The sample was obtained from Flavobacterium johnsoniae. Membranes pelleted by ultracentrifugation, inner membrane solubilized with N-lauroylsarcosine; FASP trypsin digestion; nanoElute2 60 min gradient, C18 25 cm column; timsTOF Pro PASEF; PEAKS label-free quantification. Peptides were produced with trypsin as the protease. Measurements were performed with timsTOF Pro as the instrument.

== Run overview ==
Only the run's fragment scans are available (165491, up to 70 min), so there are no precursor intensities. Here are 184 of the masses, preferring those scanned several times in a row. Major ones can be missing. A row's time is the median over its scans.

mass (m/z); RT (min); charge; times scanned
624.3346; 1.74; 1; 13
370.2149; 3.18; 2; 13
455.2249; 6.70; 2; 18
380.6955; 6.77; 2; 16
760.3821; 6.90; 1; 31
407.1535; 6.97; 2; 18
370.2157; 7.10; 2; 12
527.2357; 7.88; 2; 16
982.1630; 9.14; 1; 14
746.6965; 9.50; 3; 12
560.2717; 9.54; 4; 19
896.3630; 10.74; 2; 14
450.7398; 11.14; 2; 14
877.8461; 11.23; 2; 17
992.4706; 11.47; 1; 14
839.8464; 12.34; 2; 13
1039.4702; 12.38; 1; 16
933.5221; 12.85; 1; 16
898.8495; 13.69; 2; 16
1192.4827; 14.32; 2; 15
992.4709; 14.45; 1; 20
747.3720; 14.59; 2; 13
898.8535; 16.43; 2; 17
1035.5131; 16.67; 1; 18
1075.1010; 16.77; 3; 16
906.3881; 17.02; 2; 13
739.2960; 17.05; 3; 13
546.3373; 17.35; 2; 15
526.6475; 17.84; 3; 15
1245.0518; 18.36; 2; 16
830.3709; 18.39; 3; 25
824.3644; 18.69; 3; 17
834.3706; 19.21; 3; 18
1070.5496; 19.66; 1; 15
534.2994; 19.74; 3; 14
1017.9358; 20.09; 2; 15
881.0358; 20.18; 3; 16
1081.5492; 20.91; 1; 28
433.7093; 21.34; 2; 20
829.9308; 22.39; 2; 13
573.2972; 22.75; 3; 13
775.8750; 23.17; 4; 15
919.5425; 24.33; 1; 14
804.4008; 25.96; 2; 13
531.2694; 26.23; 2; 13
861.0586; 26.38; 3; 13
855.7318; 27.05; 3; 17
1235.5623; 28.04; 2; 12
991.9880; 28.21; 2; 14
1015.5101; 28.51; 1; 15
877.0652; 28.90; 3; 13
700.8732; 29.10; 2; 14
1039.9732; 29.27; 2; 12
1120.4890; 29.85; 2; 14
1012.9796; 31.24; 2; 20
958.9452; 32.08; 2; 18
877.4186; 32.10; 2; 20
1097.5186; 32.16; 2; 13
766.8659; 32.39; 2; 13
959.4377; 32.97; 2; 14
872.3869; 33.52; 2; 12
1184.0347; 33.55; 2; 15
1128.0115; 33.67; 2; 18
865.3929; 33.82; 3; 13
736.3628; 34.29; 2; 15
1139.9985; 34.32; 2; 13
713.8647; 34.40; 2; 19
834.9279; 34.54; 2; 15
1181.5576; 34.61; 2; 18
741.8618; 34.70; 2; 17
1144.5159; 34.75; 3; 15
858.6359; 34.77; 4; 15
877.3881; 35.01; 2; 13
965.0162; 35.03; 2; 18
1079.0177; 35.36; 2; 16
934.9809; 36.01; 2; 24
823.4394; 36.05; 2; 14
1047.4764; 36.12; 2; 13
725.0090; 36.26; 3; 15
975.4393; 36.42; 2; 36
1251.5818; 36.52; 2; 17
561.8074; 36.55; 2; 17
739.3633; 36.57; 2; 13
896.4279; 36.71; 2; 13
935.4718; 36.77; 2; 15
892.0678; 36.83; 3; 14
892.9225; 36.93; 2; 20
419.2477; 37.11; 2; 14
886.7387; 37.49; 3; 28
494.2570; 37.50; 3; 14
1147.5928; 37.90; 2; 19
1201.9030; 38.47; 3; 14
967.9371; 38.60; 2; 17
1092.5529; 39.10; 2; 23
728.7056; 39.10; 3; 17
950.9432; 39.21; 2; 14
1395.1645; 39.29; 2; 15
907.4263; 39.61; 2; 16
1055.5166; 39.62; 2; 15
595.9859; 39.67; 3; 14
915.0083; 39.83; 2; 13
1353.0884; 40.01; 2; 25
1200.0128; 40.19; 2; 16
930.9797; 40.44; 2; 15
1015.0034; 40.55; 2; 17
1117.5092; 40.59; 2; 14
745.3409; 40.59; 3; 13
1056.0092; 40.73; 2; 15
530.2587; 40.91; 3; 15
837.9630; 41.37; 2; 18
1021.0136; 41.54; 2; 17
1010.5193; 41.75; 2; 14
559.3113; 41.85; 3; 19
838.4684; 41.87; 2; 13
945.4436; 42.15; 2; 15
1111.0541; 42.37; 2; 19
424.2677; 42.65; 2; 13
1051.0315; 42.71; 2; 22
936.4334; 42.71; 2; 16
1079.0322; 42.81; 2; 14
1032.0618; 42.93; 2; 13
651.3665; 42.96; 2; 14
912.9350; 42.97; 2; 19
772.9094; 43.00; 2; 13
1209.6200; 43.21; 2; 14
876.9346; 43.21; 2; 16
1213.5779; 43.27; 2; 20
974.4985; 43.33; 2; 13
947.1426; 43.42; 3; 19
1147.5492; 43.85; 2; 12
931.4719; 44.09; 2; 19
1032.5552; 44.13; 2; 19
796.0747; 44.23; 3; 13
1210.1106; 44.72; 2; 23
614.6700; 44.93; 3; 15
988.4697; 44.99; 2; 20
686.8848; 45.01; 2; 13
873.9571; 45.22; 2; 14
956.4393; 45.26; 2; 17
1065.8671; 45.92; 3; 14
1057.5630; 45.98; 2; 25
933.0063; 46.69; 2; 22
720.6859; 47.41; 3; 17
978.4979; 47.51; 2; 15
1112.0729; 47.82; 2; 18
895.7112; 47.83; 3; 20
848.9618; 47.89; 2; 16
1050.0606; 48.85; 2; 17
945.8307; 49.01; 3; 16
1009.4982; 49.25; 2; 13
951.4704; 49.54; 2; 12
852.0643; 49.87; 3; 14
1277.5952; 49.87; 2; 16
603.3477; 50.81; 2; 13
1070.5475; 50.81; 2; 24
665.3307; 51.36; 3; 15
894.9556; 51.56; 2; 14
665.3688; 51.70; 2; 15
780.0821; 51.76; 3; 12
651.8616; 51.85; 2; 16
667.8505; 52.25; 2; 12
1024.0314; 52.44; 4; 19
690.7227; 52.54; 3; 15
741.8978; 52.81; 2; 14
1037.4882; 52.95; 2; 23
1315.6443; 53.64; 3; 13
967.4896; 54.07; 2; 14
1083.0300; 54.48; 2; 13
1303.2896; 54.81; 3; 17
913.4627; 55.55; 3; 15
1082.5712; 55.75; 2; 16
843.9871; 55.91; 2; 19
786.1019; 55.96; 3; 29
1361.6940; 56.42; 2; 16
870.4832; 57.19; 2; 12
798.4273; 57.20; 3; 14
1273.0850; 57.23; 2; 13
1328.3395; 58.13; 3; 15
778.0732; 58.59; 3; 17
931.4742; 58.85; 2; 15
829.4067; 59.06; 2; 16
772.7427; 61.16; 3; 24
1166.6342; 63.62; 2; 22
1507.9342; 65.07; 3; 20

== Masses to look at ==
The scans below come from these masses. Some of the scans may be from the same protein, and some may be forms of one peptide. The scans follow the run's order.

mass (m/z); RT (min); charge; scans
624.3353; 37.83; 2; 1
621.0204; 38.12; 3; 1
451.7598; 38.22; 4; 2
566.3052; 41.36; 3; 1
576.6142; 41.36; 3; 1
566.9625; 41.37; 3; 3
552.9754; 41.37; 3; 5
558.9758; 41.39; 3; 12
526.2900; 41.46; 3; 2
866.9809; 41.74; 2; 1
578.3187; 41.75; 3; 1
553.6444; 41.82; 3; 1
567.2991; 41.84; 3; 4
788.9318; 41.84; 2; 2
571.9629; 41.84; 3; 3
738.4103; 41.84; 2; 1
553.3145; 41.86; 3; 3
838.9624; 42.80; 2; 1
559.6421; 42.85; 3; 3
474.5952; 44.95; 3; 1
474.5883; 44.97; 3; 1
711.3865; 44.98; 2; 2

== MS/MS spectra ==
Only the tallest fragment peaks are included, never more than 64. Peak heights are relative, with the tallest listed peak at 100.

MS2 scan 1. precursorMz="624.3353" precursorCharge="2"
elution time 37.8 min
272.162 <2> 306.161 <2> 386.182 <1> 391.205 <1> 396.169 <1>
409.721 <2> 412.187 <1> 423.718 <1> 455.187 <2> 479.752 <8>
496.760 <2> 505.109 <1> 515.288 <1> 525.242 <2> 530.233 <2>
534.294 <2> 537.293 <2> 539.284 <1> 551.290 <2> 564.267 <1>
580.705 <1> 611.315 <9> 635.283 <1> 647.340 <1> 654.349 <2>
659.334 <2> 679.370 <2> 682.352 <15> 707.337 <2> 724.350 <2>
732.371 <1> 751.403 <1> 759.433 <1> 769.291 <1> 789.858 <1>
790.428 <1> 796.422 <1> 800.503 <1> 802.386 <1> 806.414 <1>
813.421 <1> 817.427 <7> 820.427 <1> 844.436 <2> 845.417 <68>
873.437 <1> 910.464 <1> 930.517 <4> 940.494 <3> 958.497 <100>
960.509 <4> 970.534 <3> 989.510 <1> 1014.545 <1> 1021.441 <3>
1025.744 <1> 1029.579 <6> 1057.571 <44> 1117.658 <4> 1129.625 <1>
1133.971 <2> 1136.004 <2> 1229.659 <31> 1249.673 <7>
First choice: RPELDAYLVAT (highly likely)
From: Small ribosomal subunit protein uS3 (rpsC, A5FMZ4)
Fragment annotation: {"b5": 611.315, "b5 2+": 306.161, "b6": 682.352, "b7": 845.417, "b8": 958.497, "b8 2+": 479.752, "b9": 1057.571, "y3-H2O": 272.162, "b8-H2O": 940.494, "a9": 1029.579}

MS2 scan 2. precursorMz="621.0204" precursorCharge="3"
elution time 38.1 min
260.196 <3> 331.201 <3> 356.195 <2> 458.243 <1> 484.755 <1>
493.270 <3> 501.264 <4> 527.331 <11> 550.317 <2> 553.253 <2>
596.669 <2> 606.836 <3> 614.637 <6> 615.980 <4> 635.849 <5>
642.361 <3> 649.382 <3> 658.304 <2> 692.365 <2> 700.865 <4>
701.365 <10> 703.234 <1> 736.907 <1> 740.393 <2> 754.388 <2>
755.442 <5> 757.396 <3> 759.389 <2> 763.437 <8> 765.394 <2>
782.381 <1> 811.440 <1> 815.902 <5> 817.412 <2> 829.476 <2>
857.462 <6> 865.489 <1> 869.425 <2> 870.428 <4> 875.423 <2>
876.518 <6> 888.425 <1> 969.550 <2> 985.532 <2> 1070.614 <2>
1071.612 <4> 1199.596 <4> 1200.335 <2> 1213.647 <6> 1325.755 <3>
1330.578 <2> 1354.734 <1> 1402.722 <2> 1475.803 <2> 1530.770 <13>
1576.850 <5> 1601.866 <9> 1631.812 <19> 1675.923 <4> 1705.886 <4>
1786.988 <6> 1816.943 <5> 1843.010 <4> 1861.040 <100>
First choice: K[+57.0215]VTDKEVQINIFEIK (more likely than not); else [+57.0215]-KVTDKEVQINIFEIK (less likely)
The fragments leave the site open.
From: Small ribosomal subunit protein uS3 (rpsC, A5FMZ4)
Fragment annotation for the first candidate: {"y2": 260.196, "y5": 649.382, "y6": 763.437, "y7": 876.518, "y12": 1475.803, "y13": 1576.850, "y14": 1675.923, "b4": 501.264, "b7": 857.462, "b8": 985.532, "b8 2+": 493.270, "b10 2+": 606.836, "b11": 1325.755, "b12 2+": 736.907, "b13": 1601.866, "y14-H2O 2+": 829.476, "b6-H2O": 740.393, "b8-NH3 2+": 484.755, "precursor": 1861.040, "QIN internal": 356.195}

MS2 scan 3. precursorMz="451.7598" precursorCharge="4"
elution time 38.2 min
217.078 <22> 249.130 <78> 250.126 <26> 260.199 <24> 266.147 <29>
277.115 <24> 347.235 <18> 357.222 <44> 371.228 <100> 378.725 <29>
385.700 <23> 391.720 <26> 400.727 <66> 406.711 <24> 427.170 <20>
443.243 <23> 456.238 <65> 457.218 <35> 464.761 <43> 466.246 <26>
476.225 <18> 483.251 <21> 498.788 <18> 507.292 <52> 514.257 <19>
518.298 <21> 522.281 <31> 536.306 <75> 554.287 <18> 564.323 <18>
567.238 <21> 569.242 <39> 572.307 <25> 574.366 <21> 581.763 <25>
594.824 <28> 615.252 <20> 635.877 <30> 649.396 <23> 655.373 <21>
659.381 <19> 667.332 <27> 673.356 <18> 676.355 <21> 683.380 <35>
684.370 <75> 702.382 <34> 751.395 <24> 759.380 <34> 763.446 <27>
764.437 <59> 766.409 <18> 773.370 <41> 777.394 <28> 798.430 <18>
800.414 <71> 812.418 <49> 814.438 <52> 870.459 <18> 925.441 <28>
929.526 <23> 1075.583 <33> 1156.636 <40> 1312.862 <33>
First choice: KVTDKEVQINIFEIK (highly likely)
From: Small ribosomal subunit protein uS3 (rpsC, A5FMZ4)
Fragment annotation: {"y2": 260.199, "y4": 536.306, "y5": 649.396, "y6": 763.446, "b7 2+": 400.727, "b8 2+": 464.761, "y3-H2O": 371.228, "y4-H2O": 518.298, "b6-H2O": 683.380, "b6-NH3": 684.370, "b7-H2O 2+": 391.720, "b8-NH3 2+": 456.238}

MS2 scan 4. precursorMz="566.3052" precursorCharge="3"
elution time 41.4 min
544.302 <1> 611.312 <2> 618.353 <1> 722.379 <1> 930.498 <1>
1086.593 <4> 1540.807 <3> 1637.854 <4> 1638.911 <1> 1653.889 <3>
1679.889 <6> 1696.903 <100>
First choice: unassigned

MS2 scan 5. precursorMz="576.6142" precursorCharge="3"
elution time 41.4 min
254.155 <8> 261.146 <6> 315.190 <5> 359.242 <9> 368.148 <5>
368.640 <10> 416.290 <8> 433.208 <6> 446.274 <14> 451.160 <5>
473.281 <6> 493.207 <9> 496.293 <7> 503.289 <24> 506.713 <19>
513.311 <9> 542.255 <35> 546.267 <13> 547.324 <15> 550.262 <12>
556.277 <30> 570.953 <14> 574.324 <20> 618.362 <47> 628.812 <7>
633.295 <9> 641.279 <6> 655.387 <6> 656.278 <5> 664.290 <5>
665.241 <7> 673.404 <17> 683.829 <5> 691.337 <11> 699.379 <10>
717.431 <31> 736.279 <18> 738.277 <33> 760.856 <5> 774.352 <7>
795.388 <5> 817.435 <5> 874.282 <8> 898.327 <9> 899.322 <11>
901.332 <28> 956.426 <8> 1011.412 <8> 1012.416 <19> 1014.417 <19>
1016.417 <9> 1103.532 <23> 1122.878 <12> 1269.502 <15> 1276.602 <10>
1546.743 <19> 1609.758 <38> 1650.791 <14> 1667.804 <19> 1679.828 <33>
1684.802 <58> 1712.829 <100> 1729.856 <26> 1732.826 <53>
First choice: RPELDAYLVATSIAR, carrying an iron(III) ion in place of three protons (+52.911 Da) at an undetermined site (about even)
From: Small ribosomal subunit protein uS3 (rpsC, A5FMZ4), if the peptide is right
Fragment annotation: {"y3": 359.242, "y4": 446.274, "y5": 547.324, "y6": 618.362, "y7": 717.431, "b4": 496.293, "b7": 898.327, "b8": 1011.412}

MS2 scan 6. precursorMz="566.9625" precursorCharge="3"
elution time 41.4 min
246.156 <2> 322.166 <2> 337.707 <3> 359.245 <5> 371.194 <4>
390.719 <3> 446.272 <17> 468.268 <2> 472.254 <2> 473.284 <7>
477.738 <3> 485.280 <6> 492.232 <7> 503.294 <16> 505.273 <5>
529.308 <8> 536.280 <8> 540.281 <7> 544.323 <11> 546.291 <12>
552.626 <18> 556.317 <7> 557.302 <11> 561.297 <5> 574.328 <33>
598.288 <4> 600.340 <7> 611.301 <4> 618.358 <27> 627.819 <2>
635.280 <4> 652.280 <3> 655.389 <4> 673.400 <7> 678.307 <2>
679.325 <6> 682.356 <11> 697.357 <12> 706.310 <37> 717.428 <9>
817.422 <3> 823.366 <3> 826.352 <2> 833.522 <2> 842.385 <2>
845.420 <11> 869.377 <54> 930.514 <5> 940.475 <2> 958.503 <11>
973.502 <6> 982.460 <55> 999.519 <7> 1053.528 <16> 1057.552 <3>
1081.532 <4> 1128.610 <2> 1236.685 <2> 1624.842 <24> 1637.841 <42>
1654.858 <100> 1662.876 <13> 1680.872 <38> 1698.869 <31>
First choice: RPELDAYLVATSIAR + an aluminium ion in place of three protons (+23.958 Da) (site open) (highly likely)
From: Small ribosomal subunit protein uS3 (rpsC, A5FMZ4)
Fragment annotation: {"y2": 246.156, "y3": 359.245, "y4": 446.272, "y6": 618.358, "y7": 717.428, "b5": 635.280, "b6": 706.310, "b7": 869.377, "b8": 982.460, "b9": 1081.532, "y5-H2O": 529.308, "y6-H2O": 600.340, "a9": 1053.528, "precursor-NH3 3+": 561.297}

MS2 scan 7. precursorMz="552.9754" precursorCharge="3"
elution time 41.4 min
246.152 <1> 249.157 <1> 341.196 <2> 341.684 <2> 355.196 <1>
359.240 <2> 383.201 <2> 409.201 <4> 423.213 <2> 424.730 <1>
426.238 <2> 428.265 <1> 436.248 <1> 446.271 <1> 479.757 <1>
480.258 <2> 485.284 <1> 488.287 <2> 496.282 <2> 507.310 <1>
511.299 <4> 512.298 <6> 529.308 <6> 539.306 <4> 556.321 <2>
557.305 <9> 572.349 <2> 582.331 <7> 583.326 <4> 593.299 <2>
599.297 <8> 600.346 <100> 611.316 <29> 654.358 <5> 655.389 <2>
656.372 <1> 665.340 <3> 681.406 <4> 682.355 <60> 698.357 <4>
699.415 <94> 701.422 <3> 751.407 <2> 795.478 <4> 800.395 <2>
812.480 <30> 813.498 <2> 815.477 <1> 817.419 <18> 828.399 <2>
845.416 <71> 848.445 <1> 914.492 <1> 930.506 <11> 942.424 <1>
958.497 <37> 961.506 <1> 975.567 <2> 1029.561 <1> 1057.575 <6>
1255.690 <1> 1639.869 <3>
Against scan 6, the neutral mass is about 41.96 Da lighter. The peaks in common include that scan's y2, y3 and y4.
First choice: RPELDAYLVAT[-18.0106]SIAR (more likely than not); else RPELDAYLVATS[-18.0106]IAR (less likely)
The fragments leave the site open.
From: Small ribosomal subunit protein uS3 (rpsC, A5FMZ4)
Fragment annotation for the first candidate: {"y2": 246.152, "y3": 359.240, "y4": 446.271, "y5": 529.308, "y6": 600.346, "y7": 699.415, "y9": 975.567, "y9 2+": 488.287, "b3": 383.201, "b4": 496.282, "b5": 611.316, "b6": 682.355, "b6 2+": 341.684, "b7": 845.416, "b7 2+": 423.213, "b8": 958.497, "b8 2+": 479.757, "b9": 1057.575, "y4-H2O": 428.265, "y5-H2O": 511.299, "y6-H2O": 582.331, "y6-NH3": 583.326, "y7-H2O": 681.406, "y8-NH3": 795.478, "y10-NH3": 1029.561, "b5-H2O": 593.299, "b7-NH3": 828.399, "a6": 654.358, "a7": 817.419, "a8": 930.506, "AT[-18.0106]SI internal": 355.196}

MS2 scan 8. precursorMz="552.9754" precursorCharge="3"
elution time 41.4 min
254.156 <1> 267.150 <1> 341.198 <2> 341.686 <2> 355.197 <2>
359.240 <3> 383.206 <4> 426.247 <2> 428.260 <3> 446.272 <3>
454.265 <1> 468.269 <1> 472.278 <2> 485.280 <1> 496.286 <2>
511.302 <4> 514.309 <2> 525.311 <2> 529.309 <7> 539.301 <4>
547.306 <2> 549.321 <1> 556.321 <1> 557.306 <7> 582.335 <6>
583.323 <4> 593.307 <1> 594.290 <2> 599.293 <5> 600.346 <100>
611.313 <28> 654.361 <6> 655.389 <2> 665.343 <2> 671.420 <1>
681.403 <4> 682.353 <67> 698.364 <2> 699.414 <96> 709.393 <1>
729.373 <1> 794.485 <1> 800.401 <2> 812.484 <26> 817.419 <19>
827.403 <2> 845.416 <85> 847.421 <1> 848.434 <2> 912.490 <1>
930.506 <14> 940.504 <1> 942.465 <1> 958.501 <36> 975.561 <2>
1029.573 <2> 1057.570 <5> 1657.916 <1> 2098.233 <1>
Relative to scan 1, this peptide measures about 409.25 Da heavier. The peaks in common include scan 1's b5, b6, b7, b8 and b9.
First choice: RPELDAYLVAT[-18.0106]SIAR (more likely than not); else RPELDAYLVATS[-18.0106]IAR (less likely)
The fragments leave the site open.
From: Small ribosomal subunit protein uS3 (rpsC, A5FMZ4)
Fragment annotation for the first candidate: {"y3": 359.240, "y4": 446.272, "y5": 529.309, "y6": 600.346, "y7": 699.414, "y9": 975.561, "b3": 383.206, "b4": 496.286, "b5": 611.313, "b6": 682.353, "b7": 845.416, "b8": 958.501, "b9": 1057.570, "y4-H2O": 428.260, "y5-H2O": 511.302, "y6-H2O": 582.335, "y6-NH3": 583.323, "y7-H2O": 681.403, "y8-H2O": 794.485, "y10-NH3": 1029.573, "b5-H2O": 593.307, "b5-NH3": 594.290, "b7-H2O": 827.403, "a6": 654.361, "a7": 817.419, "a8": 930.506, "precursor-NH3 3+": 547.306, "AT[-18.0106]SI internal": 355.197}

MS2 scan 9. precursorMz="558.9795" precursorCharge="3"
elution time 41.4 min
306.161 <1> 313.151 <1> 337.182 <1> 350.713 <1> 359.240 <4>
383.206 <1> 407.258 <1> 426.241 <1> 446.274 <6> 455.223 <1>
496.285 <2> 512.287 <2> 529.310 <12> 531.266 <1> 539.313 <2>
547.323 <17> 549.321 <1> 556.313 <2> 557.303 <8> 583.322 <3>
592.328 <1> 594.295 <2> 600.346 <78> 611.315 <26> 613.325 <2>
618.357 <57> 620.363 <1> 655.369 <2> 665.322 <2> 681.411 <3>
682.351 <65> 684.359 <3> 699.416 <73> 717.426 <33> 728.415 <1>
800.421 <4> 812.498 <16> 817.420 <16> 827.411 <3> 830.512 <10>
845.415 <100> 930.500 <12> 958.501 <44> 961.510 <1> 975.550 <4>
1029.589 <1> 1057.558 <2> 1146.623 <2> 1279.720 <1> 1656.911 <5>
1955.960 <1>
Compared with scan 6, the neutral mass is about 23.95 Da lighter. Shared peaks include scan 6's y3, y4, y6 and y7. Moved by the same mass: scan 6's b6 to 682.351, b7 to 845.415, b8 to 958.501.
First choice: RPELDAYLVATSIAR (almost certain)
From: Small ribosomal subunit protein uS3 (rpsC, A5FMZ4)
Fragment annotation: {"y3": 359.240, "y4": 446.274, "y5": 547.323, "y6": 618.357, "y7": 717.426, "y8": 830.512, "b3": 383.206, "b4": 496.285, "b5": 611.315, "b5 2+": 306.161, "b6": 682.351, "b7": 845.415, "b8": 958.501, "b9": 1057.558, "y5-H2O": 529.310, "y6-H2O": 600.346, "y7-H2O": 699.416, "y8-H2O": 812.498, "b5-NH3": 594.295, "b6-NH3": 665.322, "b7-H2O": 827.411, "a5": 583.322, "a7": 817.420, "a8": 930.500}

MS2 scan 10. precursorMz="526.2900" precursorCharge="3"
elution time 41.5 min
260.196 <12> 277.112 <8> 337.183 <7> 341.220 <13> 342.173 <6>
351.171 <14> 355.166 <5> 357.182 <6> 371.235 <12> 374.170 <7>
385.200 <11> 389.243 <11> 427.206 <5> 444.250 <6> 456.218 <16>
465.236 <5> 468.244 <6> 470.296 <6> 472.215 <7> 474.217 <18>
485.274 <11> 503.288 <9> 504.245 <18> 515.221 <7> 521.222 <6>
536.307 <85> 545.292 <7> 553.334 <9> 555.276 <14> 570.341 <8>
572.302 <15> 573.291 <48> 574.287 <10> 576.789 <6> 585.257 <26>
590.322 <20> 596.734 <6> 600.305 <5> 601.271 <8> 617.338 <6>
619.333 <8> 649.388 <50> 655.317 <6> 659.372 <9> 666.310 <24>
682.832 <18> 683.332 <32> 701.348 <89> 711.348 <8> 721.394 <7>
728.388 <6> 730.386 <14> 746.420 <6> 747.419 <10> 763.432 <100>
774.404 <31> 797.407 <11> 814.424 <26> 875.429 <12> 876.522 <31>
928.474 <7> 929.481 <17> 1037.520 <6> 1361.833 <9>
Relative to scan 3, this peptide measures about 227.16 Da lighter. Shared peaks include scan 3's y2, y4, y5 and y6. Moved by the same mass, divided by the ion's charge: that scan's b8 2+ to 351.171 (b6 2+ here).
First choice: TDKEVQINIFEIK (almost certain)
From: Small ribosomal subunit protein uS3 (rpsC, A5FMZ4)
Fragment annotation: {"y2": 260.196, "y3": 389.243, "y4": 536.307, "y5": 649.388, "y6": 763.432, "y7": 876.522, "b4": 474.217, "b5": 573.291, "b6": 701.348, "b6 2+": 351.171, "b7": 814.424, "b8": 928.474, "y3-H2O": 371.235, "y6-NH3": 746.420, "b4-H2O": 456.218, "b5-H2O": 555.276, "b6-H2O": 683.332, "b6-H2O 2+": 342.173, "b7-NH3": 797.407, "a5": 545.292, "VQI internal": 341.220, "KEVQ internal": 485.274, "IFEI internal": 503.288, "NIFE internal": 504.245}

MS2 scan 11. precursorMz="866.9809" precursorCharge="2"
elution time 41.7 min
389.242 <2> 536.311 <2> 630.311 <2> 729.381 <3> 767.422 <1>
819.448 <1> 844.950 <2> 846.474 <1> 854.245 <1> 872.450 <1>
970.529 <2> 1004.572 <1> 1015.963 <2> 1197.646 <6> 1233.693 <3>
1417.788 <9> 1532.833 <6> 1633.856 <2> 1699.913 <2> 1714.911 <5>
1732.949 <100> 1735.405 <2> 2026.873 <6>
Against scan 10, this peptide measures about 156.10 Da heavier. The peaks in common include that scan's y3 and y4. Shifted by that mass: scan 10's b4 to 630.311 (b5 here), b5 to 729.381 (b6 here), b7 to 970.529 (b8 here).
First choice: VTDK[+57.0215]EVQINIFEIK (more likely than not); else VTDKE[+57.0215]VQINIFEIK (less likely)
The fragments leave the site open.
From: Small ribosomal subunit protein uS3 (rpsC, A5FMZ4), if the peptide is right
Fragment annotation for the first candidate: {"y3": 389.242, "y4": 536.311, "y8": 1004.572, "y11": 1417.788, "y12": 1532.833, "y13": 1633.856, "b5": 630.311, "b6": 729.381, "b8": 970.529, "b10": 1197.646, "precursor": 1732.949}

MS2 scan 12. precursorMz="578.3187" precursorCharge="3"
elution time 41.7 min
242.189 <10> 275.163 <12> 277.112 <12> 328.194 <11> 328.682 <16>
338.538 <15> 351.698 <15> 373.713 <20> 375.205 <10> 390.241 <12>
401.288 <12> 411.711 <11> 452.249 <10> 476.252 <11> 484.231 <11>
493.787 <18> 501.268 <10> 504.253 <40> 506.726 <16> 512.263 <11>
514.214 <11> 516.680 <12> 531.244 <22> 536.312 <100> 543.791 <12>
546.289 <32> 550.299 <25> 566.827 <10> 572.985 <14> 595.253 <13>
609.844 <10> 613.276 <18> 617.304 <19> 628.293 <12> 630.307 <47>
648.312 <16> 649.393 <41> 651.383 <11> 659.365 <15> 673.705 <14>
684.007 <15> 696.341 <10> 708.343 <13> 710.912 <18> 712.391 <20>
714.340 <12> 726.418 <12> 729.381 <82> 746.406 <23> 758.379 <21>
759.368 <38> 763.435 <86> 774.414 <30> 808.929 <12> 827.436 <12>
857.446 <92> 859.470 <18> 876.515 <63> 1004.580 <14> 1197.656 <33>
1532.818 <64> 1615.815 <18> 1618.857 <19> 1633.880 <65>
Against scan 3, the neutral mass is about 71.08 Da lighter. The peaks in common include that scan's y4, y5 and y6.
First choice: VTDK[+57.0215]EVQINIFEIK (about even); else [+57.0215]-VTDKEVQINIFEIK (less likely)
The fragments leave the site open.
From: Small ribosomal subunit protein uS3 (rpsC, A5FMZ4), if the peptide is right
Fragment annotation for the first candidate: {"y4": 536.312, "y5": 649.393, "y6": 763.435, "y7": 876.515, "y8": 1004.580, "y12": 1532.818, "y13": 1633.880, "b4": 501.268, "b5": 630.307, "b6": 729.381, "b7": 857.446, "b10": 1197.656, "y2-H2O": 242.189, "y6-NH3": 746.406, "y6-NH3 2+": 373.713, "y8-H2O 2+": 493.787, "y13-NH3 2+": 808.929, "b4-NH3": 484.231, "b5-NH3": 613.276, "NIF internal": 375.205, "TDK[+57.0215]E internal": 531.244}

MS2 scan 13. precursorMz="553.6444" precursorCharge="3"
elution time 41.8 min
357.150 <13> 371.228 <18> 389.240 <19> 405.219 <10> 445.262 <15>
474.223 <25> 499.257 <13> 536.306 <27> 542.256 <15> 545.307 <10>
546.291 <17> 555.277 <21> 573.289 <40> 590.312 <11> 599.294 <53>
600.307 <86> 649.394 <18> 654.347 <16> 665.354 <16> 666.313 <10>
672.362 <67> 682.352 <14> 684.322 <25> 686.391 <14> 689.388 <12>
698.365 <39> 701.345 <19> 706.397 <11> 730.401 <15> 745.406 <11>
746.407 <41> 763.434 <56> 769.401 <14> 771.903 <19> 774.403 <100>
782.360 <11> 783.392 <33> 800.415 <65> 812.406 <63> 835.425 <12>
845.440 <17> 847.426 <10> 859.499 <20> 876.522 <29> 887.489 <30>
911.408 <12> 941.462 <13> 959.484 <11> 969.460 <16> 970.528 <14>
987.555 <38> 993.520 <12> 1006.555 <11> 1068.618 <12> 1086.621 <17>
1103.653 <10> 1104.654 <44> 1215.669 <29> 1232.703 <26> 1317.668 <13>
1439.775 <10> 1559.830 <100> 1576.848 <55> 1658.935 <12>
First choice: VTDKEVQ[-17.0265]INIFEIK (less likely); else VTDKEVQIN[-17.0265]IFEIK (less likely)
The fragments leave the site open.
From: Small ribosomal subunit protein uS3 (rpsC, A5FMZ4), if the peptide is right
Fragment annotation for the first candidate: {"y3": 389.240, "y4": 536.306, "y5": 649.394, "y6": 763.434, "y7": 876.522, "y8": 987.555, "y9": 1086.621, "y10": 1215.669, "y13": 1559.830, "b5": 573.289, "b6": 672.362, "b7": 783.392, "y3-H2O": 371.228, "y6-NH3": 746.407, "y7-NH3": 859.499, "y8-NH3": 970.528, "y9-H2O": 1068.618, "y13-NH3 2+": 771.903, "b5-H2O": 555.277, "b6-H2O": 654.347, "TDKE internal": 474.223}

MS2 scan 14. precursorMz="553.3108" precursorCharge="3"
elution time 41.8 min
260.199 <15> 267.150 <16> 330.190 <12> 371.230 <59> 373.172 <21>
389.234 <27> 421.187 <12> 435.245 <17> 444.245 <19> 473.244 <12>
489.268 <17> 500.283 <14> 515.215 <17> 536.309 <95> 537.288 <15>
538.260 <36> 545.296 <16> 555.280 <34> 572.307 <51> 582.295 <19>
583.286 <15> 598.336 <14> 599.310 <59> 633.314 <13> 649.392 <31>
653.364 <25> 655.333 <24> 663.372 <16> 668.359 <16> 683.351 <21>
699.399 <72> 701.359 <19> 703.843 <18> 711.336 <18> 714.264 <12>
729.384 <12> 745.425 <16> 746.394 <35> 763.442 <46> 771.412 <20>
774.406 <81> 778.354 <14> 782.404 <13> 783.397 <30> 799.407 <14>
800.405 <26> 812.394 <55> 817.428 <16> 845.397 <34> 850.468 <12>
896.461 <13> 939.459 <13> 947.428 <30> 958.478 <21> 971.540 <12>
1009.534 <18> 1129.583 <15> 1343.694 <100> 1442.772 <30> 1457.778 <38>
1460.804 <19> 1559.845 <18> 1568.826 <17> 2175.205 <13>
First choice: VTDKE[-18.0106]VQINIFEIK (about even); else VT[-18.0106]DKEVQINIFEIK (less likely); else VTD[-18.0106]KEVQINIFEIK (less likely)
The fragments leave the site open.
From: Small ribosomal subunit protein uS3 (rpsC, A5FMZ4)
Fragment annotation for the first candidate: {"y2": 260.199, "y3": 389.234, "y4": 536.309, "y5": 649.392, "y6": 763.442, "y12": 1457.778, "b4": 444.245, "b5": 555.280, "b7": 782.404, "b9": 1009.534, "y3-H2O": 371.230, "y6-H2O": 745.425, "y11-NH3 2+": 663.372, "y13-NH3 2+": 771.412, "b5-NH3": 538.260}

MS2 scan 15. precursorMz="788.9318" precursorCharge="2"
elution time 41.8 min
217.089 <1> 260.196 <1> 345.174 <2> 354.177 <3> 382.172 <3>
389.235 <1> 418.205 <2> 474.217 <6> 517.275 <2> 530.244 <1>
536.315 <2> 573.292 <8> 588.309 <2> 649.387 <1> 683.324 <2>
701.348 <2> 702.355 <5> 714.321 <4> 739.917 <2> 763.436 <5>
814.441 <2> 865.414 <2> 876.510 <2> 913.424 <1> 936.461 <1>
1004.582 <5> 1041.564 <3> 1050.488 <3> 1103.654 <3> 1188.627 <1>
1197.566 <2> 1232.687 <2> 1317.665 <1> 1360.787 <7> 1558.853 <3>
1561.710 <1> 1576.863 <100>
Same neutral mass as scan 10, in a different charge state and at about the same time. The peaks in common include scan 10's b6, b7, y2, y3, y4, y5, y6 and y7.
First choice: TDKEVQINIFEIK (almost certain)
From: Small ribosomal subunit protein uS3 (rpsC, A5FMZ4)
Fragment annotation: {"y2": 260.196, "y3": 389.235, "y4": 536.315, "y5": 649.387, "y6": 763.436, "y7": 876.510, "y8": 1004.582, "y9": 1103.654, "y10": 1232.687, "y11": 1360.787, "b3": 345.174, "b4": 474.217, "b5": 573.292, "b6": 701.348, "b7": 814.441, "b9": 1041.564, "b10": 1188.627, "b11": 1317.665, "b6-H2O": 683.324, "precursor": 1576.863}

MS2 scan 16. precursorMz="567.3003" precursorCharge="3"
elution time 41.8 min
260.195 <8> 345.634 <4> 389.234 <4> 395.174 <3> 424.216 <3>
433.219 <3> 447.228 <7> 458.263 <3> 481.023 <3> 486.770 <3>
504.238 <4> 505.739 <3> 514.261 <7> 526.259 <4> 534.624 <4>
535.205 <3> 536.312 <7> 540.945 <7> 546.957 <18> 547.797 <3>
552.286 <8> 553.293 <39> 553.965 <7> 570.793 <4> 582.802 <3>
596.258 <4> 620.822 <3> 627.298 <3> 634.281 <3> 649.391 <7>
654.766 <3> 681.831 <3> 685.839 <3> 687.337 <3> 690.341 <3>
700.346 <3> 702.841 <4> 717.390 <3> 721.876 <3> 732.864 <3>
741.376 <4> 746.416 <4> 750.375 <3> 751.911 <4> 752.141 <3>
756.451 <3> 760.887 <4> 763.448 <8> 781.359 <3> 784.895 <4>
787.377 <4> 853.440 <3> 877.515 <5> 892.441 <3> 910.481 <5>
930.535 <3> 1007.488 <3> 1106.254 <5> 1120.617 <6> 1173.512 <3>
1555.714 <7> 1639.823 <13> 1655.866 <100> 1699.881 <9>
First choice: VTDKEVQINIFEIK and an aluminium ion in place of three protons (+23.958 Da), position not fixed by the fragments (about even)
From: Small ribosomal subunit protein uS3 (rpsC, A5FMZ4), if the peptide is right
Fragment annotation: {"y2": 260.195, "y3": 389.234, "y4": 536.312, "y5": 649.391, "y6": 763.448, "y12 2+": 750.375, "b9 2+": 526.259, "b10 2+": 582.802, "y6-NH3": 746.416, "y12-H2O 2+": 741.376, "precursor": 1699.881}

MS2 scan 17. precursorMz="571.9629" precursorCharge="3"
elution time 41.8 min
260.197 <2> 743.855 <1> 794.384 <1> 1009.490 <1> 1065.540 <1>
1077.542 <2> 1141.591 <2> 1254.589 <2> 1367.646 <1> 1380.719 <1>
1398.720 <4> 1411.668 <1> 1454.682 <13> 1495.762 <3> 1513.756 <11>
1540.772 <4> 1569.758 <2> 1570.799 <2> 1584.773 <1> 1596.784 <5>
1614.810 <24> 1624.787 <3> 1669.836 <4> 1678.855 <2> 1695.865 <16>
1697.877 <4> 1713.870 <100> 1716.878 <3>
First choice: VTDKEVQINIFEIK with a calcium ion in place of two protons (+37.947 Da) (unlocalised) (about even)
From: Small ribosomal subunit protein uS3 (rpsC, A5FMZ4), if the peptide is right
Fragment annotation: {"y2": 260.197, "y9": 1141.591, "y11": 1398.720, "y12": 1513.756, "y13": 1614.810, "b12": 1454.682, "y11-H2O": 1380.719, "y13-H2O": 1596.784, "precursor": 1713.870}

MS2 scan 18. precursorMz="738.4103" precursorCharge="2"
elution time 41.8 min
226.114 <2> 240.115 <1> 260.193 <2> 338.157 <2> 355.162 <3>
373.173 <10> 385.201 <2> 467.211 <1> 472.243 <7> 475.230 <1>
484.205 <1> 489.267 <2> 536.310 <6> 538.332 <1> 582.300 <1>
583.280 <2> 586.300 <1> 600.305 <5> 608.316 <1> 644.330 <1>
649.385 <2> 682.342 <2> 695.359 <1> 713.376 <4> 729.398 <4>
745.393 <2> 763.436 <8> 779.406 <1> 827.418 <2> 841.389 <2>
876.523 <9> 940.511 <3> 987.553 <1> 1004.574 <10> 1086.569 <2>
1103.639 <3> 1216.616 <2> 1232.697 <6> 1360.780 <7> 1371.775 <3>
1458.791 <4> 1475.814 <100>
Relative to scan 10, the neutral mass is about 101.04 Da lighter. Recurring here: that scan's y2, y4, y5, y6 and y7. Moved by the same mass: scan 10's b4 to 373.173 (b3 here), b5 to 472.243 (b4 here), b6 to 600.305 (b5 here), b7 to 713.376 (b6 here), b8 to 827.418 (b7 here).
First choice: DKEVQINIFEIK (almost certain)
From: Small ribosomal subunit protein uS3 (rpsC, A5FMZ4)
Fragment annotation: {"y2": 260.193, "y4": 536.310, "y5": 649.385, "y6": 763.436, "y7": 876.523, "y8": 1004.574, "y9": 1103.639, "y10": 1232.697, "y11": 1360.780, "b3": 373.173, "b4": 472.243, "b5": 600.305, "b6": 713.376, "b7": 827.418, "b8": 940.511, "b10": 1216.616, "y8-NH3": 987.553, "b3-H2O": 355.162, "b5-NH3": 583.280, "b6-H2O": 695.359, "precursor-H2O 2+": 729.398, "precursor": 1475.814}

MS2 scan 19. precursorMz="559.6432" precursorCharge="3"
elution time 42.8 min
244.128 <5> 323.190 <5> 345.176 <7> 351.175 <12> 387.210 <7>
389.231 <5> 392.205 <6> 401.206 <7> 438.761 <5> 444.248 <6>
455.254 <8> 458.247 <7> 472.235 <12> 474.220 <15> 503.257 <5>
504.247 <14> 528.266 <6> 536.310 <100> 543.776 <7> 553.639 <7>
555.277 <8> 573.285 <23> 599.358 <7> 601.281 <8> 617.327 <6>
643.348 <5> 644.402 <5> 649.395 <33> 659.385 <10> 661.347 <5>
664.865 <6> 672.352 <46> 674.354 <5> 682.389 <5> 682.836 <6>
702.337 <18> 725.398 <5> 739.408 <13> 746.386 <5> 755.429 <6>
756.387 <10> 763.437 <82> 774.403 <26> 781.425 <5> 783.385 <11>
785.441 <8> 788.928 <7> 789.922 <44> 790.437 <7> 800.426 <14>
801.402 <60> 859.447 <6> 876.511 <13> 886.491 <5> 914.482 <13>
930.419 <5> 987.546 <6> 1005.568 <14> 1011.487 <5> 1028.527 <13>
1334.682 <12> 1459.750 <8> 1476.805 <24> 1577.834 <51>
Relative to scan 15, this peptide measures about 100.06 Da heavier. Recurring here: that scan's y4, y5, y6 and y7. Shifted by that mass: scan 15's b6 to 801.402 (b7 here), b7 to 914.482 (b8 here).
First choice: VTDKEVQ[+0.9840]INIFEIK (almost certain)
From: Small ribosomal subunit protein uS3 (rpsC, A5FMZ4)
Fragment annotation: {"y4": 536.310, "y5": 649.395, "y6": 763.437, "y7": 876.511, "y7 2+": 438.761, "y8": 1005.568, "y12": 1476.805, "y13": 1577.834, "b4": 444.248, "b5": 573.285, "b6": 672.352, "b7": 801.402, "b7 2+": 401.206, "b8": 914.482, "b9": 1028.527, "y8-H2O": 987.546, "y12-NH3": 1459.750, "b5-H2O": 555.277, "b7-H2O": 783.385, "b7-H2O 2+": 392.205, "b9-NH3": 1011.487, "a8": 886.491, "precursor-H2O 3+": 553.639, "DK internal": 244.128, "TDK internal": 345.176, "TDKE internal": 474.220, "NIFE internal": 504.247}

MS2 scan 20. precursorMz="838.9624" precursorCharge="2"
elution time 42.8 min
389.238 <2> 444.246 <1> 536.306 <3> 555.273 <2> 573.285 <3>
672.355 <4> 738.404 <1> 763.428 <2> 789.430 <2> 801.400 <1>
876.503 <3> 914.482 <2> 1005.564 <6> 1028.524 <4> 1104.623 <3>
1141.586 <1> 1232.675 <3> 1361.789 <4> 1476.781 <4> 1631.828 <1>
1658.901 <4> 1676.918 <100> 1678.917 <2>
The same neutral mass as scan 19, in a different charge state and at about the same time. Recurring here: that scan's b7, b8, b9, y4, y6, y7, y8 and y12.
First choice: VTDKEVQ[+0.9840]INIFEIK (almost certain)
From: Small ribosomal subunit protein uS3 (rpsC, A5FMZ4)
Fragment annotation: {"y3": 389.238, "y4": 536.306, "y6": 763.428, "y7": 876.503, "y8": 1005.564, "y9": 1104.623, "y11": 1361.789, "y12": 1476.781, "y13 2+": 789.430, "b4": 444.246, "b5": 573.285, "b6": 672.355, "b7": 801.400, "b8": 914.482, "b9": 1028.524, "b5-H2O": 555.273, "precursor": 1676.918}

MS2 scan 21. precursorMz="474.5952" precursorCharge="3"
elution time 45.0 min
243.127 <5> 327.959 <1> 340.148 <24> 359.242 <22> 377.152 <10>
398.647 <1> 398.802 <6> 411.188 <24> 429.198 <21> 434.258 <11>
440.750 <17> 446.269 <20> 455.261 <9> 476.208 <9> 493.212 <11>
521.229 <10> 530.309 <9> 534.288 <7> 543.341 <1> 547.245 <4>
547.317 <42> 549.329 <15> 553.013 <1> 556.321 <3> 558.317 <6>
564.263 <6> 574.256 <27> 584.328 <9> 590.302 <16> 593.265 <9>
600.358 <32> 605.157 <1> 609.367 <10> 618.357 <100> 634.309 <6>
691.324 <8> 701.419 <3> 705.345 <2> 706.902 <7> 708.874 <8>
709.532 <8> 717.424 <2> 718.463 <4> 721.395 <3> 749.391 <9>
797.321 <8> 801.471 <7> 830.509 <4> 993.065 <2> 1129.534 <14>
Against scan 9, this peptide measures about 253.15 Da lighter. Shared peaks include scan 9's y3, y4, y5, y6, y7 and y8. Moved by the same mass: that scan's b6 to 429.198 (b4 here), b8 to 705.345 (b6 here).
First choice: ELDAYLVATSIAR (almost certain)
From: Small ribosomal subunit protein uS3 (rpsC, A5FMZ4)
Fragment annotation: {"y3": 359.242, "y4": 446.269, "y5": 547.317, "y6": 618.357, "y7": 717.424, "y8": 830.509, "b4": 429.198, "b6": 705.345, "b3-H2O": 340.148, "b4-H2O": 411.188, "b5-H2O": 574.256}

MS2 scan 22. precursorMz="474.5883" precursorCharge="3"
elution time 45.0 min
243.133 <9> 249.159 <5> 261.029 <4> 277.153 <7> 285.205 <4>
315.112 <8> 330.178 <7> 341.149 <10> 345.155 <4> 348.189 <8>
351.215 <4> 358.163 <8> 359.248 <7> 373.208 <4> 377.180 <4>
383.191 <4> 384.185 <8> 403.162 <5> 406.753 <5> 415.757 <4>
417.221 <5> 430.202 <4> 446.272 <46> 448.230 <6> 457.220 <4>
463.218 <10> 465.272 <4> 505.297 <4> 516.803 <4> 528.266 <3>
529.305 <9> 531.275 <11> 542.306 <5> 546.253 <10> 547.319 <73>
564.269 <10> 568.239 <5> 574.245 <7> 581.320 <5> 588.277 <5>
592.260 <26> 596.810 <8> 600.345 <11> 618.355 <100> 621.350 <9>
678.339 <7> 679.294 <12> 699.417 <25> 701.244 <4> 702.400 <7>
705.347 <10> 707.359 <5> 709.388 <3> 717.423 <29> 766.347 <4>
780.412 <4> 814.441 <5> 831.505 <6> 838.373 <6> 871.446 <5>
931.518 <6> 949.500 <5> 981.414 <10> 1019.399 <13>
Same precursor as scan 21 and at about the same time. The peaks in common include that scan's b6, y4, y5, y6 and y7.
First choice: ELDAYLVATSIAR (highly likely)
From: Small ribosomal subunit protein uS3 (rpsC, A5FMZ4)
Fragment annotation: {"y4": 446.272, "y5": 547.319, "y6": 618.355, "y7": 717.423, "y8 2+": 415.757, "b2": 243.133, "b3": 358.163, "b5": 592.260, "b6": 705.347, "y5-H2O": 529.305, "y6-H2O": 600.345, "y7-H2O": 699.417, "y8-H2O 2+": 406.753, "y11-H2O 2+": 581.320, "b5-H2O": 574.245, "a5": 564.269, "YL-CO internal": 249.159, "YL internal": 277.153, "AYL internal": 348.189, "ATSI internal": 373.208, "LDAY internal": 463.218}

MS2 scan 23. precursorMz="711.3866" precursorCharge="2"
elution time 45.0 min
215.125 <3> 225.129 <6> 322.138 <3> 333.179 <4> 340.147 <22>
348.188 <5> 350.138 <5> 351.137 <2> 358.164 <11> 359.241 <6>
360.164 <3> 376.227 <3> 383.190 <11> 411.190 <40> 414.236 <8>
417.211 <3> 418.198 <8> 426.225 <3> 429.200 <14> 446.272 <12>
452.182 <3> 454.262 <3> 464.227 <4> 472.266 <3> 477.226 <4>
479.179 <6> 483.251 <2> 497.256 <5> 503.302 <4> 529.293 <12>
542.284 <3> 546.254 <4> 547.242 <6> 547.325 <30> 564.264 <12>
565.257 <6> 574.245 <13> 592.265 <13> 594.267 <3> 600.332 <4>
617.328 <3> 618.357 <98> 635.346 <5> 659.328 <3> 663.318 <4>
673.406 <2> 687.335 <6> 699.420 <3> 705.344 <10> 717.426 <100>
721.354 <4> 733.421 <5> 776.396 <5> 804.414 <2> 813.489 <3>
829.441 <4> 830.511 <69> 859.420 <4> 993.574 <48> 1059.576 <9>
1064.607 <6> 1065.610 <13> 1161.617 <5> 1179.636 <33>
The same neutral mass as scan 21, in a different charge state and at about the same time. Recurring here: that scan's b4, b6, y3, y4, y5, y6, y7 and y8.
First choice: ELDAYLVATSIAR (almost certain)
From: Small ribosomal subunit protein uS3 (rpsC, A5FMZ4)
Fragment annotation: {"y3": 359.241, "y4": 446.272, "y5": 547.325, "y6": 618.357, "y7": 717.426, "y8": 830.511, "y9": 993.574, "y10": 1064.607, "y11": 1179.636, "b3": 358.164, "b4": 429.200, "b5": 592.265, "b6": 705.344, "b7": 804.414, "y7-H2O": 699.420, "y8-NH3": 813.489, "y11-H2O": 1161.617, "b3-H2O": 340.147, "b4-H2O": 411.190, "b5-H2O": 574.245, "b6-H2O": 687.335, "a5": 564.264, "DAY internal": 350.138}

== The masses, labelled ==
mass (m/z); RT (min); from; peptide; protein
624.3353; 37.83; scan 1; RPELDAYLVAT; rpsC
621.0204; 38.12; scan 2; K[+57.0215]VTDKEVQINIFEIK (site uncertain); rpsC
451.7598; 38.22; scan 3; KVTDKEVQINIFEIK; rpsC
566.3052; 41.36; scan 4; not assigned; -
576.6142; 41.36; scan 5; RPELDAYLVATSIAR, carrying an iron(III) ion in place of three protons (+52.911 Da) at an undetermined site (only a guess); rpsC, if the peptide is right
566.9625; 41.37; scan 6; RPELDAYLVATSIAR, carrying an aluminium ion in place of three protons (+23.958 Da) at an undetermined site; rpsC
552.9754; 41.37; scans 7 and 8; RPELDAYLVAT[-18.0106]SIAR (site uncertain); rpsC
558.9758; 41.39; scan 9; RPELDAYLVATSIAR; rpsC
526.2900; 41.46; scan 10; TDKEVQINIFEIK; rpsC
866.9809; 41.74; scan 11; VTDK[+57.0215]EVQINIFEIK (uncertain); rpsC, if the peptide is right
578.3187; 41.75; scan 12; VTDK[+57.0215]EVQINIFEIK (uncertain); rpsC, if the peptide is right
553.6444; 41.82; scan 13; VTDKEVQ[-17.0265]INIFEIK (only a guess); rpsC, if the peptide is right
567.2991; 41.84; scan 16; VTDKEVQINIFEIK plus an aluminium ion in place of three protons (+23.958 Da), site not determined (only a guess); rpsC, if the peptide is right
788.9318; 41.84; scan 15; TDKEVQINIFEIK; rpsC
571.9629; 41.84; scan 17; VTDKEVQINIFEIK + a calcium ion in place of two protons (+37.947 Da) (site open) (only a guess); rpsC, if the peptide is right
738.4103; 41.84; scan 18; DKEVQINIFEIK; rpsC
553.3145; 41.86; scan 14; VTDKE[-18.0106]VQINIFEIK (site uncertain); rpsC
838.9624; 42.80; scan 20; VTDKEVQ[+0.9840]INIFEIK; rpsC
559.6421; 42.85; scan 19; VTDKEVQ[+0.9840]INIFEIK; rpsC
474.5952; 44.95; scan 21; ELDAYLVATSIAR; rpsC
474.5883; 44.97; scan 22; ELDAYLVATSIAR; rpsC
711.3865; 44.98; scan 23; ELDAYLVATSIAR; rpsC

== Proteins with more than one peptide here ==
- Scans 1, 2, 3, 6, 7, 8, 9, 10, 14, 15, 18, 19, 20, 21, 22 and 23: 7 peptides of Small ribosomal subunit protein uS3 (rpsC, A5FMZ4). These scans cover residues 92-121 of its 252 residues. Scans 5, 11, 12, 13, 16 and 17 may belong here too.